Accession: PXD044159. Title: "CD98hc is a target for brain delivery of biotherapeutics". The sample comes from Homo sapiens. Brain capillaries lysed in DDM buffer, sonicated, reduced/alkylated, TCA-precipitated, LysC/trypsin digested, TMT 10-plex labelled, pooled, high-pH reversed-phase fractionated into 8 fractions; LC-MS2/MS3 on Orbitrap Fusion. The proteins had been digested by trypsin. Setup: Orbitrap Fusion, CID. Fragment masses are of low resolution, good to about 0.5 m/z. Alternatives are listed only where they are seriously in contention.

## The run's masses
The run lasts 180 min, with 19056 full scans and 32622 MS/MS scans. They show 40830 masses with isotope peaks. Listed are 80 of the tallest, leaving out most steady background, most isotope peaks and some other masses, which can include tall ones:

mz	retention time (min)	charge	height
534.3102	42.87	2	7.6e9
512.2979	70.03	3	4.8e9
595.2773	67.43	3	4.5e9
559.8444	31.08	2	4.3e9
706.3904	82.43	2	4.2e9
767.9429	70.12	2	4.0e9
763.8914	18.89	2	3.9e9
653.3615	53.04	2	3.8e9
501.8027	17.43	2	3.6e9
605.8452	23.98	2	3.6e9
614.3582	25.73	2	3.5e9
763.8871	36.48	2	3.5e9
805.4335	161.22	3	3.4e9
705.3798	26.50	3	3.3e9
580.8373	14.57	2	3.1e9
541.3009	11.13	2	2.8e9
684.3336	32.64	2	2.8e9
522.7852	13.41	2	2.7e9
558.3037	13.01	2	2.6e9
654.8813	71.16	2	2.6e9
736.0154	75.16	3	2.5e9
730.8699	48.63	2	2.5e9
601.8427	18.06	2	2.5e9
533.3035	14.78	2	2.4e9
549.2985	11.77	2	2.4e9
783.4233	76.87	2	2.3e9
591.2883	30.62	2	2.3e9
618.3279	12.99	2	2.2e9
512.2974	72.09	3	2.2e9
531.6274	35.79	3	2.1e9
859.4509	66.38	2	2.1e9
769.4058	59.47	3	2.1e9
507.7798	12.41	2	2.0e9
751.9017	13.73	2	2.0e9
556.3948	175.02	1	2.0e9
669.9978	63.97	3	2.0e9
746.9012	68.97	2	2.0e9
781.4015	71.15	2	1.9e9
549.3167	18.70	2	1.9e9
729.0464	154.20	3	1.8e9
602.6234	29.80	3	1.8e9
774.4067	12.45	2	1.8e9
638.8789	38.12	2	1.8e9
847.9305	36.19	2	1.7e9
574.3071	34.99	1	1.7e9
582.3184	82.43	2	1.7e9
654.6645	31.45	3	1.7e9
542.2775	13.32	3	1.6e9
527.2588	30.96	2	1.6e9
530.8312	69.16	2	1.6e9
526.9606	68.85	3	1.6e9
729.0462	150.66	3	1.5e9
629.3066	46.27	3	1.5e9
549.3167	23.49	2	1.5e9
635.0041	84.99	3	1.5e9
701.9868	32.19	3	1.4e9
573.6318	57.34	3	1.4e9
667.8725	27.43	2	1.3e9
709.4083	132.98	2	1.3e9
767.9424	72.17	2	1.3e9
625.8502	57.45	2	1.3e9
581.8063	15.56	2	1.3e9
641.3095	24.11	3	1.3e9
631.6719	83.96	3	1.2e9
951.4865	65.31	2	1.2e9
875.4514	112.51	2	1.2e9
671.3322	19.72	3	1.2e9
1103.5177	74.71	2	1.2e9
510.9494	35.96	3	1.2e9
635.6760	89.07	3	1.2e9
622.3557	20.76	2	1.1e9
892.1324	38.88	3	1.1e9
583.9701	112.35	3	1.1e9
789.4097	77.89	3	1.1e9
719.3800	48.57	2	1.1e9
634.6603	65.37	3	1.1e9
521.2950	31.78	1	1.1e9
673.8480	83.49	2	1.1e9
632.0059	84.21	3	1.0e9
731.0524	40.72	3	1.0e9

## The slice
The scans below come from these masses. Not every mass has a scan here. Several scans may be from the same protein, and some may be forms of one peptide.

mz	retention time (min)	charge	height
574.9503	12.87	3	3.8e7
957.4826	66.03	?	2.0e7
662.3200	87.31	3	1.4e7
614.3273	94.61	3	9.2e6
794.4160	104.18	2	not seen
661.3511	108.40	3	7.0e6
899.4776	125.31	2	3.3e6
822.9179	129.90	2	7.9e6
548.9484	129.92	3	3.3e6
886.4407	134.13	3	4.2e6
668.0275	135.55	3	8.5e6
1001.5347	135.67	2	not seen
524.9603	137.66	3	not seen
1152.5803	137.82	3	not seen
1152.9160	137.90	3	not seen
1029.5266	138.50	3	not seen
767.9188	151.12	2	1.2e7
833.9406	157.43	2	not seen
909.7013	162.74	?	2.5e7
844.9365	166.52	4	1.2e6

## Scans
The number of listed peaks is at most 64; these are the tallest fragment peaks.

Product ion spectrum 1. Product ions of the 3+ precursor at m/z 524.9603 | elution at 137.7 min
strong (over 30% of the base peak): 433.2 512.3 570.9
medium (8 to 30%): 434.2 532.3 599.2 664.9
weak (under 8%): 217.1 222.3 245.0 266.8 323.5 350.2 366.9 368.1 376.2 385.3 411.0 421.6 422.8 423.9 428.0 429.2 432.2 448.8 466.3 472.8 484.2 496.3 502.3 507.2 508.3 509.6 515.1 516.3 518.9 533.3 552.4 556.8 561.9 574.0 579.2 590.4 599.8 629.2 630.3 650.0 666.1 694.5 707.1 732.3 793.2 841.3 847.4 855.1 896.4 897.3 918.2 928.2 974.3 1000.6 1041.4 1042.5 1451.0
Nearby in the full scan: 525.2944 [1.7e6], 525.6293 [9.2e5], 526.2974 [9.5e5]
Peaks accounted for: b2 245.0, y1 376.2, y2 433.2, y2 iso1 434.2, y7 2+ 472.8, b10-H2O 2+ 512.3, y3 532.3, y3 iso1 533.3, b11 2+ 570.9, b12 2+ 599.2, b6 629.2, b6 iso1 630.3, y11 2+ 664.9, b8 841.3, b10 1041.4, b10 iso1 1042.5
Putative peptide: DEPTGEVLSLVGK[+229.1629], probability 99%
From: U5 small nuclear ribonucleoprotein 200 kDa helicase (SNRNP200, O75643)

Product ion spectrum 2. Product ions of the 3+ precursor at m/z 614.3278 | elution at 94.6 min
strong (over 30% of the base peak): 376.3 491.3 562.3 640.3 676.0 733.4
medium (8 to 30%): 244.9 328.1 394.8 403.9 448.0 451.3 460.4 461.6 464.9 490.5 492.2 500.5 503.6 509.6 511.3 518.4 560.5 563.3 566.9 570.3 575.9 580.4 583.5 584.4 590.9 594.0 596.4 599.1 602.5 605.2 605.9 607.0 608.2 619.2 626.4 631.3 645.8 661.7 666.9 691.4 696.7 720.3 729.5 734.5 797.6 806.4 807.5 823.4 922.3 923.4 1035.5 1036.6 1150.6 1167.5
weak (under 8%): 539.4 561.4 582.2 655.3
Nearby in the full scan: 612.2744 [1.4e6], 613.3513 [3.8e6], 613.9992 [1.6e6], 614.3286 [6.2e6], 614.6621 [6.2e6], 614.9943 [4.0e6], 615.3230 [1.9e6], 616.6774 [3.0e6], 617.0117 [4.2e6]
Peaks accounted for: y1 376.3, b4 451.3, y6 2+ 460.4, y2 491.3, y2 iso1 492.2, b9 2+ 518.4, y3 562.3, y3 iso1 563.3, b10 2+ 575.9, b11 2+ 640.3, b12-H2O 2+ 666.9, b12 2+ 676.0, y4 691.4, b13 2+ 733.4, y5 806.4, y5 iso1 807.5, b7 823.4, b9 1035.5, b9 iso1 1036.6, b10 1150.6
Putative peptide: VDHVQMIVLDEADK[+229.1629], probability 99%
From: Probable ATP-dependent RNA helicase DDX6 (DDX6, P26196)

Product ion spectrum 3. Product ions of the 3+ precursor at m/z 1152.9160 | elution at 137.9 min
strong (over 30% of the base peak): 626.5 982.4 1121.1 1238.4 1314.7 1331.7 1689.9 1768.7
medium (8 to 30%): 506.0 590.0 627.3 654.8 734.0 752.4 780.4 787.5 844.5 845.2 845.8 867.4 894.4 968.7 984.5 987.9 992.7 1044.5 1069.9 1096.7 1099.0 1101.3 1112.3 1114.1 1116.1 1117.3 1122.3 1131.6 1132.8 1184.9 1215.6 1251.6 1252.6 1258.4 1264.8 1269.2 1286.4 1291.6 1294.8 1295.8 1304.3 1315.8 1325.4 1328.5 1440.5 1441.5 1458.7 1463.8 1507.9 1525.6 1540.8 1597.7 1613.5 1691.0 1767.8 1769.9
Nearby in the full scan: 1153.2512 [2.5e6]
Peaks accounted for: y9 2+ 626.5, b4 752.4, y13 2+ 845.2, b5 867.4, y14 2+ or y6-H2O 894.4, b6 982.4, y24 3+ 984.5, y9 1251.6, y11 1463.8, b13 1767.8, b13 iso1 1768.7
Putative peptide: [+229.1629]-EFFVDDSEEIVEVPQPDPNQPK[+229.1629]PEGR picked at isotope +1, probability 40% / [+229.1629]-EFFVDDSEEIVEVPQ[+0.9840]PDPNQPK[+229.1629]PEGR, probability 15% / something else, probability 45%
The extra dalton could be deamidation or an isotope peak.
From: Disco-interacting protein 2 homolog B (DIP2B, Q9P265), if the peptide is right

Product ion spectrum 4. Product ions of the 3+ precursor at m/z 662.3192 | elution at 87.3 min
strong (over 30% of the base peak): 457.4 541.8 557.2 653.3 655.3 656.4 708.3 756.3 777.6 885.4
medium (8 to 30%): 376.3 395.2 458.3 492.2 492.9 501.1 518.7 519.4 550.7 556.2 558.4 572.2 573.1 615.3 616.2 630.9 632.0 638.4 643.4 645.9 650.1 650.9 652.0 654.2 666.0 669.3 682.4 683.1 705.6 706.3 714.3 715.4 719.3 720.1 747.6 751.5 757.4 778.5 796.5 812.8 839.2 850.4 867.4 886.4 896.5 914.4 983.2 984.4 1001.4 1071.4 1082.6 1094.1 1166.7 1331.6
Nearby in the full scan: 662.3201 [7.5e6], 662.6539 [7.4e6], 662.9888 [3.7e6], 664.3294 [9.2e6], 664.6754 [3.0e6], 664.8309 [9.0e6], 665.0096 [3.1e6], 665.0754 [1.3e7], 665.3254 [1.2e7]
Peaks accounted for: y3 395.2, y8 2+ 492.9, b7 2+ 501.1, b8-H2O 2+ 541.8, b8 2+ 550.7, b3 557.2, b9 2+ 615.3, y5 655.3, precursor-H2O 3+ 656.4, b10 2+ 666.0, b11 2+ 714.3, y6 756.3, y6 iso1 757.4, y7-H2O 867.4, y7 885.4, y7 iso1 886.4, b6 914.4, y8 984.4, b7 1001.4, y9 1071.4, y11 1331.6
Putative peptide: [+229.1629]-DPDPPYSVETPYGYR, probability 99%
From: KN motif and ankyrin repeat domain-containing protein 2 (KANK2, Q63ZY3)

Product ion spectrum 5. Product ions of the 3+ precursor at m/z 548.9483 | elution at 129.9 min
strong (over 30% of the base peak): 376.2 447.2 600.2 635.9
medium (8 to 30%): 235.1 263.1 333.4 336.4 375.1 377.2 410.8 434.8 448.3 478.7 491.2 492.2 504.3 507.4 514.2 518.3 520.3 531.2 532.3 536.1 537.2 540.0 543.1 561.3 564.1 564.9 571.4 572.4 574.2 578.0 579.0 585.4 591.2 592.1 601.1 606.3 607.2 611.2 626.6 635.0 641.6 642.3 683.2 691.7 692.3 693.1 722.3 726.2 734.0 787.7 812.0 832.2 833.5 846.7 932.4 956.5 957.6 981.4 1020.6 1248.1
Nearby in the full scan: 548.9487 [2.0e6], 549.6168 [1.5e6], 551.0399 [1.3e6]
Peaks accounted for: a2 235.1, b2 263.1, y4 2+ 333.4, y1 376.2, y1 iso1 377.2, y2 447.2, y2 iso1 448.3, y3 518.3, b5 536.1, precursor-H2O 3+ 543.1, b11 2+ 600.2, y10 2+ 641.6, y11 2+ 691.7
Putative peptide: DFTATDLSEFAAK[+229.1629], probability 99%
From: 3-ketoacyl-CoA thiolase, mitochondrial (ACAA2, P42765)

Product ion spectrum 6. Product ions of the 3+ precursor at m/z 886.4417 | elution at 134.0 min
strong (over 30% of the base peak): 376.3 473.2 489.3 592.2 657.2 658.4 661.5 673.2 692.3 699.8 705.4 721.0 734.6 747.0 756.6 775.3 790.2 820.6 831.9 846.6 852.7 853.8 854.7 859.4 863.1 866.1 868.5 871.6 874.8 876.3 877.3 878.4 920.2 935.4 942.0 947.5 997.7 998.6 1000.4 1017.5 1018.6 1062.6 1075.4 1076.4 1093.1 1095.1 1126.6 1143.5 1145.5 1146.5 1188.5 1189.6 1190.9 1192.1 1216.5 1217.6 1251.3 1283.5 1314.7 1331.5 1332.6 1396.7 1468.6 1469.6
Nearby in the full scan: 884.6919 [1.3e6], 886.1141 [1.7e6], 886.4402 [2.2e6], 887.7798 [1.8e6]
Peaks accounted for: y12 2+ 734.6, y6 775.3, b6 876.3, b15 2+ 942.0, b16 2+ 998.6, y8 1017.5, b17 2+ 1062.6, y9 1145.5, y10 1216.5, y10 iso1 1217.6, y11 1331.5, y11 iso1 1332.6, y12 1468.6, y12 iso1 1469.6
Putative peptide: [+229.1629]-ELSSTEAQ[+0.9840]LHDAQELLQEETR, probability 55% / [+229.1629]-ELSSTEAQLHDAQ[+0.9840]ELLQEETR, probability 30% / [+229.1629]-ELSSTEAQLHDAQELLQEETR picked at isotope +1, probability 5%
From: Myosin-14 (MYH14, Q7Z406)

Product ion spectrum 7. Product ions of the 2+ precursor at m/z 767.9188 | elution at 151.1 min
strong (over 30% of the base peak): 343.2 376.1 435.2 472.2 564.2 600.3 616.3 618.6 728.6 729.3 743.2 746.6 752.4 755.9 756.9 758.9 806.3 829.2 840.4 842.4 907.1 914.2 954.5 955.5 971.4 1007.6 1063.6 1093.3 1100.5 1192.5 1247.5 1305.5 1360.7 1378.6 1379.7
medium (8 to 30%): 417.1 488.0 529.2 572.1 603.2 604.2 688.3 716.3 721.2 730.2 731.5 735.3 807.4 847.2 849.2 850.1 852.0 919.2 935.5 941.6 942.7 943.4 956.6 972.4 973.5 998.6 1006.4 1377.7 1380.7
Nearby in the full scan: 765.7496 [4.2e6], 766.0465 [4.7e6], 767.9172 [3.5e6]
Peaks accounted for: b1 343.2, y3 435.2, b2 472.2, b3 529.2, y4 564.2, b4 600.3, b5 729.3, b5 iso1 730.2, precursor-H2O 2+ 758.9, y6 806.3, y6 iso1 807.4, b6 842.4, y7 935.5, a7 943.4, b7 971.4, b7 iso1 972.4, y8 1006.4, y9 1063.6, b8 1100.5, y10 1192.5, b9 1247.5, b10 1360.7
Putative peptide: [+229.1629]-LEGAEIEEFLR, probability 99%
From: 1-phosphatidylinositol 4,5-bisphosphate phosphodiesterase delta-3 (PLCD3, Q8N3E9)

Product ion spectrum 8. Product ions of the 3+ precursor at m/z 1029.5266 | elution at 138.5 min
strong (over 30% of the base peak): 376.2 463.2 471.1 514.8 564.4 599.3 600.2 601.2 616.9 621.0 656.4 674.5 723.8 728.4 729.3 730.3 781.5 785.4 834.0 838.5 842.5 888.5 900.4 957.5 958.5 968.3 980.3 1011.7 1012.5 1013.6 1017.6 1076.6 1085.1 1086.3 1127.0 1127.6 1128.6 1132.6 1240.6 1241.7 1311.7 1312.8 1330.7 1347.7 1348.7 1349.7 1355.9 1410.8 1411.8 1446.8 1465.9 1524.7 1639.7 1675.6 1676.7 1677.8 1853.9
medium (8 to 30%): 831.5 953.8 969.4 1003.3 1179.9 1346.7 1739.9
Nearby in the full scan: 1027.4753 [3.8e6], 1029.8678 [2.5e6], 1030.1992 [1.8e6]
Peaks accounted for: y1 376.2, y2 463.2, b4 599.3, y3 600.2, b5 728.4, y4 729.3, y4 iso1 730.3, b6 785.4, y5 842.5, y13 2+ 888.5, b7 900.4, y6 957.5, y6 iso1 958.5, b9 1127.6, b9 iso1 1128.6, b20 2+ or y19 2+ 1179.9, b10 1240.6, b10 iso1 1241.7, b11 1311.7, y9 1347.7, y9 iso1 1348.7, b12 1410.8, b12 iso1 1411.8, y10 1446.8, b15 1739.9
Putative peptide: [+229.1629]-AGLQEGDQVLAVN[+0.9840]DVDFQDIEHSK[+229.1629], probability 90%
From: PDZ domain-containing protein 11 (PDZD11, Q5EBL8)

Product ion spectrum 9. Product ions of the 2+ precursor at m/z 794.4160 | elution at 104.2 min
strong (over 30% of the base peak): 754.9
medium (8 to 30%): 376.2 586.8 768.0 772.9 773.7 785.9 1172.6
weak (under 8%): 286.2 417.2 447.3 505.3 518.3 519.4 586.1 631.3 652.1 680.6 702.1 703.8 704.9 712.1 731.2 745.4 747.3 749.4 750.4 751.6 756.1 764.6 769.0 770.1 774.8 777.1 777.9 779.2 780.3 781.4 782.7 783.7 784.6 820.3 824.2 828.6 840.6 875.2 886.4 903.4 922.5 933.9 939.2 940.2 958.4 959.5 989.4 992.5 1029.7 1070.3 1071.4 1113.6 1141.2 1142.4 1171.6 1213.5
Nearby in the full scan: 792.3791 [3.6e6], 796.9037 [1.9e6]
Peaks accounted for: b3 286.2, y1 376.2, b4 417.2, y2 447.3, y3 518.3, y10 2+ 586.8, b9 886.4, y10 1171.6
Putative peptide: DLGMPDGEAALAAK[+229.1629], probability 99%
From: KN motif and ankyrin repeat domain-containing protein 2 (KANK2, Q63ZY3)

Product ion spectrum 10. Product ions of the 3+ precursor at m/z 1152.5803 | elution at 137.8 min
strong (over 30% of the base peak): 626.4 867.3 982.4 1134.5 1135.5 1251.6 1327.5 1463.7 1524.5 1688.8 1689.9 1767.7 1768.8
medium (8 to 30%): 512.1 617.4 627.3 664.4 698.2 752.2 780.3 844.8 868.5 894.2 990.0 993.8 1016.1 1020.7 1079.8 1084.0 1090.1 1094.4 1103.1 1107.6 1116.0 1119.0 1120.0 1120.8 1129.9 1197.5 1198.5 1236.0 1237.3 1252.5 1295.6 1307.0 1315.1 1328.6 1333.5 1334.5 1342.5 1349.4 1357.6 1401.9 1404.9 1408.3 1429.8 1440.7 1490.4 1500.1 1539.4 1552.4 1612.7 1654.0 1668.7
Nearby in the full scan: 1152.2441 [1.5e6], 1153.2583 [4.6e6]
Peaks accounted for: y9 2+ 626.4, b9 2+ 664.4, b4 752.2, y13 2+ 844.8, b5 867.3, b6 982.4, b17 2+ 1103.1, y18 2+ 1129.9, b8 1198.5, y9 1251.6, y9 iso1 1252.5, y21 2+ 1295.6, b9 1327.5, b9 iso1 1328.6, b10 1440.7, y11 1463.7, b22 2+ 1500.1, b23-H2O 2+ 1539.4, b24 2+ 1612.7, b12 1668.7, y13 1688.8, y13 iso1 1689.9, b13 1767.7, b13 iso1 1768.8
Putative peptide: [+229.1629]-EFFVDDSEEIVEVPQPDPNQPK[+229.1629]PEGR, probability 99%
From: Disco-interacting protein 2 homolog B (DIP2B, Q9P265)

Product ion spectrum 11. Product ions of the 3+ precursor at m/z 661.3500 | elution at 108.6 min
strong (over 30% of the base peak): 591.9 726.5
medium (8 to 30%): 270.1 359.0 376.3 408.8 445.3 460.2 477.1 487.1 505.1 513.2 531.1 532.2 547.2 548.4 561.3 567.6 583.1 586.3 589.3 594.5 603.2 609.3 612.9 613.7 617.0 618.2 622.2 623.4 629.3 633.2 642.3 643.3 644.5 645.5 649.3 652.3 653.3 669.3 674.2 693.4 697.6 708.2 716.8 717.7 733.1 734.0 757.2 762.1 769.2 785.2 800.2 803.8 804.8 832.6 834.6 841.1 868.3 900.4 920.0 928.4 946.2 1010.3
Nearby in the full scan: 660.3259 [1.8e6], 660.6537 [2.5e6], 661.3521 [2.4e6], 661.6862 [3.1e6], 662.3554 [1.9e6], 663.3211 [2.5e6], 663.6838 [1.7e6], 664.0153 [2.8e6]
Peaks accounted for: y1 376.3, b4 460.2, b5 531.1, b5 iso1 532.2, y8 2+ 591.9, y3 603.2, y9 2+ 649.3, y11 2+ 726.5, y12 2+ 762.1, b8 800.2, b15 2+ 803.8, b10 1010.3
Putative peptide: SQDEAPGDPIQQLNLK[+229.1629], probability 99%
From: Fermitin family homolog 3 (FERMT3, Q86UX7)

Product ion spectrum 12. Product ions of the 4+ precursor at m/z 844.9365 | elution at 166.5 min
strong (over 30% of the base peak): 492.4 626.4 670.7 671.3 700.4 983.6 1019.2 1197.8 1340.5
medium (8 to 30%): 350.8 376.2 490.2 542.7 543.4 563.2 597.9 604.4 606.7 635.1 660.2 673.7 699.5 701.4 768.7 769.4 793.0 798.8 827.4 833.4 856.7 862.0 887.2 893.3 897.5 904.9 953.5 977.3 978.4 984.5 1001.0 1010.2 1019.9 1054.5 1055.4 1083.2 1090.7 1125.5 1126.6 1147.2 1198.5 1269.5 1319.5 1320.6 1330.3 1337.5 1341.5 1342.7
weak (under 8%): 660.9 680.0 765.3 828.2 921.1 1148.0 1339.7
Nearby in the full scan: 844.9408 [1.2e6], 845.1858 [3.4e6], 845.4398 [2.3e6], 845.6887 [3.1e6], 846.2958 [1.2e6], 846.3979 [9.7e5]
Peaks accounted for: y4 2+ 350.8, y1 376.2, y7 2+ 492.4, y11 2+ 699.5, y4 700.4, y4 iso1 701.4, y15 2+ 856.7, b14 2+ 862.0, b15 2+ 897.5, y16 2+ 921.1, b6 978.4, y7 983.6, y7 iso1 984.5, y18 2+ 1019.2, y19 2+ 1054.5, y20 2+ 1083.2, b19 2+ 1090.7, b7 1125.5, b20 2+ 1147.2, y9 or b21 2+ 1197.8, b9 1269.5, b24-H2O 2+ 1330.3, b10 1340.5, b10 iso1 1341.5
Putative peptide: [+229.1629]-VEFDEEFSGAPVEGAGEEALTPSVPINK[+229.1629], probability 99%
From: DNA topoisomerase 2-beta (TOP2B, Q02880)

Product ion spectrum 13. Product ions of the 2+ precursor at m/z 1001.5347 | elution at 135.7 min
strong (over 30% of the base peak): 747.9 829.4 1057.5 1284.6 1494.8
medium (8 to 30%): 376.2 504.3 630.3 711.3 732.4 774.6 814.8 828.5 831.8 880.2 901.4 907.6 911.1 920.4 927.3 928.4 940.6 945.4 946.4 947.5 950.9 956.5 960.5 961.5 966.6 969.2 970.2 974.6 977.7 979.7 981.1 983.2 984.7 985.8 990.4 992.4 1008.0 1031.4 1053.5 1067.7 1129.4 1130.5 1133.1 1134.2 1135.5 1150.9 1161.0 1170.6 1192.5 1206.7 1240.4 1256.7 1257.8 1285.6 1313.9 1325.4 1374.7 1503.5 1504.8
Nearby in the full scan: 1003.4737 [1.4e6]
Peaks accounted for: y1 376.2, y2 504.3, y4 732.4, y11 2+ 747.9, y12 2+ 829.4, b8-NH3 928.4, b8 945.4, b8 iso1 946.4, y6 960.5, precursor-H2O 2+ 992.4, y7 1057.5, y8 1170.6, y9 1284.6, y9 iso1 1285.6, y11 1494.8
Putative peptide: NTEYPLNLPVEDIQK[+229.1629], probability 99%
From: MORC family CW-type zinc finger protein 3 (MORC3, Q14149)

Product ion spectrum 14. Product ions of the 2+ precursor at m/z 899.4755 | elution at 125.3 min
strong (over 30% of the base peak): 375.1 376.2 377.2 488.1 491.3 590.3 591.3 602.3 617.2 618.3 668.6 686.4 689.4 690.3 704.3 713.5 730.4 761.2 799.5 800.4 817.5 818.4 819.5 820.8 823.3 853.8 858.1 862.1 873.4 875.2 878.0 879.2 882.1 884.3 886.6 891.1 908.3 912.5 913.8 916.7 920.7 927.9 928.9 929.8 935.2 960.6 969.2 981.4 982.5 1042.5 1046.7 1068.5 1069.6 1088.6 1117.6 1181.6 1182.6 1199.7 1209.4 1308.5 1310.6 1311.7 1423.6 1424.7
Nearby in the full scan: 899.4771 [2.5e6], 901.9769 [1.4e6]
Peaks accounted for: b3 375.1, y1 376.2, b4 488.1, y2 491.3, y3 590.3, b5 617.2, y4 689.4, b6 730.4, y5 818.4, y6 981.4, y7 1068.5, y8 1181.6, y9 1310.6, y10 1423.6, y10 iso1 1424.7
Putative peptide: YPNIELSYEVVDK[+229.1629], probability 99%
From: U5 small nuclear ribonucleoprotein 200 kDa helicase (SNRNP200, O75643)

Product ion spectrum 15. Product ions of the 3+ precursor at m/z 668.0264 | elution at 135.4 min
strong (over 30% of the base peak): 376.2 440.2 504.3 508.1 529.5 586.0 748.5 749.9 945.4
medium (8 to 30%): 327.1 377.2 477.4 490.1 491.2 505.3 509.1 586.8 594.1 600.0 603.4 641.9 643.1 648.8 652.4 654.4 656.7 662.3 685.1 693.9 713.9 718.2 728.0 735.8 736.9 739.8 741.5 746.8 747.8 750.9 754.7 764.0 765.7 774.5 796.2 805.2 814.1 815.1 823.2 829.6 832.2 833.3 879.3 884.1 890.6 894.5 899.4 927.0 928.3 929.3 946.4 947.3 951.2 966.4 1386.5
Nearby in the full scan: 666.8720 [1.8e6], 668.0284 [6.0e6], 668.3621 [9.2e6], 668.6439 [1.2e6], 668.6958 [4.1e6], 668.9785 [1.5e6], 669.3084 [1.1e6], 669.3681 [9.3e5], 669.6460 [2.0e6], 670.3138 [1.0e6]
The same neutral mass as scan 13, at another charge and at about the same time. Shared peaks include scan 13's b8, y1, y2, y11 2+ and y12 2+.
Peaks accounted for: b3-H2O 327.1, y1 376.2, y1 iso1 377.2, b4-H2O 490.1, b4-NH3 491.2, y2 504.3, y2 iso1 505.3, b4 508.1, b4 iso1 509.1, y7 2+ 529.5, y8 2+ 586.0, y9 2+ 643.1, precursor-H2O 3+ 662.3, b6 718.2, y11 2+ 747.8, b13 2+ 749.9, b14 2+ 814.1, y12 2+ 829.6, y13 2+ 894.5, b8 945.4, b8 iso1 946.4
Putative peptide: NTEYPLNLPVEDIQK[+229.1629], probability 99%
From: MORC family CW-type zinc finger protein 3 (MORC3, Q14149)

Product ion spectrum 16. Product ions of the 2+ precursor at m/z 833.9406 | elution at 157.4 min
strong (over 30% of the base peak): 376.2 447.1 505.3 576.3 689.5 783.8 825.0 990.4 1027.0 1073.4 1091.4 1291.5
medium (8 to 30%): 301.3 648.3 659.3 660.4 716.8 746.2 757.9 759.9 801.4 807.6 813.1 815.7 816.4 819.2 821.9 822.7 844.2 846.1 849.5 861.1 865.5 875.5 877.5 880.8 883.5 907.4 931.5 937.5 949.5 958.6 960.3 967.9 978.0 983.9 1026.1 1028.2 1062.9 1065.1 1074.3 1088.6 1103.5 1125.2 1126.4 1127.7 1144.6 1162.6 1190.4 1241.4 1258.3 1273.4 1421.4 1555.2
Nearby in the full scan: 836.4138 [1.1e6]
Peaks accounted for: y1 376.2, y2 505.3, y3 576.3, b6-H2O 659.3, y4 689.5, y11 2+ 716.8, precursor-H2O 2+ 825.0, y6 875.5, b8 907.4, b9-H2O 960.3, y7 990.4, b10-H2O 1073.4, b10-H2O iso1 1074.3, b10 1091.4, y8 1103.5, b11-H2O 1144.6, b11 1162.6, y9 1190.4, b12-H2O 1273.4, b12 1291.5
Putative peptide: SFLESIDDALAEK[+229.1629], probability 99%
From: TGF-beta-activated kinase 1 and MAP3K7-binding protein 1 (TAB1, Q15750)

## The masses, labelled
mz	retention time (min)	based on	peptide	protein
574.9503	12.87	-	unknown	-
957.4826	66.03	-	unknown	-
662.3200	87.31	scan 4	[+229.1629]-DPDPPYSVETPYGYR	KANK2
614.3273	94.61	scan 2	VDHVQMIVLDEADK[+229.1629]	DDX6
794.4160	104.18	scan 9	DLGMPDGEAALAAK[+229.1629]	KANK2
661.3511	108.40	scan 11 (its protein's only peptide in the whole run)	SQDEAPGDPIQQLNLK[+229.1629]	FERMT3 (rests on one peptide)
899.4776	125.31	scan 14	YPNIELSYEVVDK[+229.1629]	SNRNP200
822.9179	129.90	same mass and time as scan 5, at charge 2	DFTATDLSEFAAK[+229.1629]	ACAA2
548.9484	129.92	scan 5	DFTATDLSEFAAK[+229.1629]	ACAA2
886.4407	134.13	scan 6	[+229.1629]-ELSSTEAQ[+0.9840]LHDAQELLQEETR (modification uncertain)	MYH14
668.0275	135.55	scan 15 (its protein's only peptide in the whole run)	NTEYPLNLPVEDIQK[+229.1629]	MORC3 (rests on one peptide)
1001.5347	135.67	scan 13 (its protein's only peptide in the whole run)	NTEYPLNLPVEDIQK[+229.1629]	MORC3 (rests on one peptide)
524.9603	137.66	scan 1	DEPTGEVLSLVGK[+229.1629]	SNRNP200
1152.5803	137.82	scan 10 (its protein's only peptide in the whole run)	[+229.1629]-EFFVDDSEEIVEVPQPDPNQPK[+229.1629]PEGR	DIP2B (rests on one peptide)
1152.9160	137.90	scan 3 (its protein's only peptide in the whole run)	[+229.1629]-EFFVDDSEEIVEVPQPDPNQPK[+229.1629]PEGR picked at isotope +1 (only a guess)	DIP2B, if the peptide is right (rests on one peptide)
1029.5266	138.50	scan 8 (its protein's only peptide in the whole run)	[+229.1629]-AGLQEGDQVLAVN[+0.9840]DVDFQDIEHSK[+229.1629]	PDZD11 (rests on one peptide)
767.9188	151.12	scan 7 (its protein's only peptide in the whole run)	[+229.1629]-LEGAEIEEFLR	PLCD3 (rests on one peptide)
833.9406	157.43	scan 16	SFLESIDDALAEK[+229.1629]	TAB1
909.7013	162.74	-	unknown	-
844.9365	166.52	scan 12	[+229.1629]-VEFDEEFSGAPVEGAGEEALTPSVPINK[+229.1629]	TOP2B

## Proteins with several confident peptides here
- Scans 1 and 14: 2 peptides of U5 small nuclear ribonucleoprotein 200 kDa helicase (SNRNP200, O75643). These scans cover residues 34-46 and 2014-2026 of its 2136 residues.
- Scans 4 and 9: 2 peptides of KN motif and ankyrin repeat domain-containing protein 2 (KANK2, Q63ZY3). These scans cover residues 27-41 and 275-288 of its 851 residues.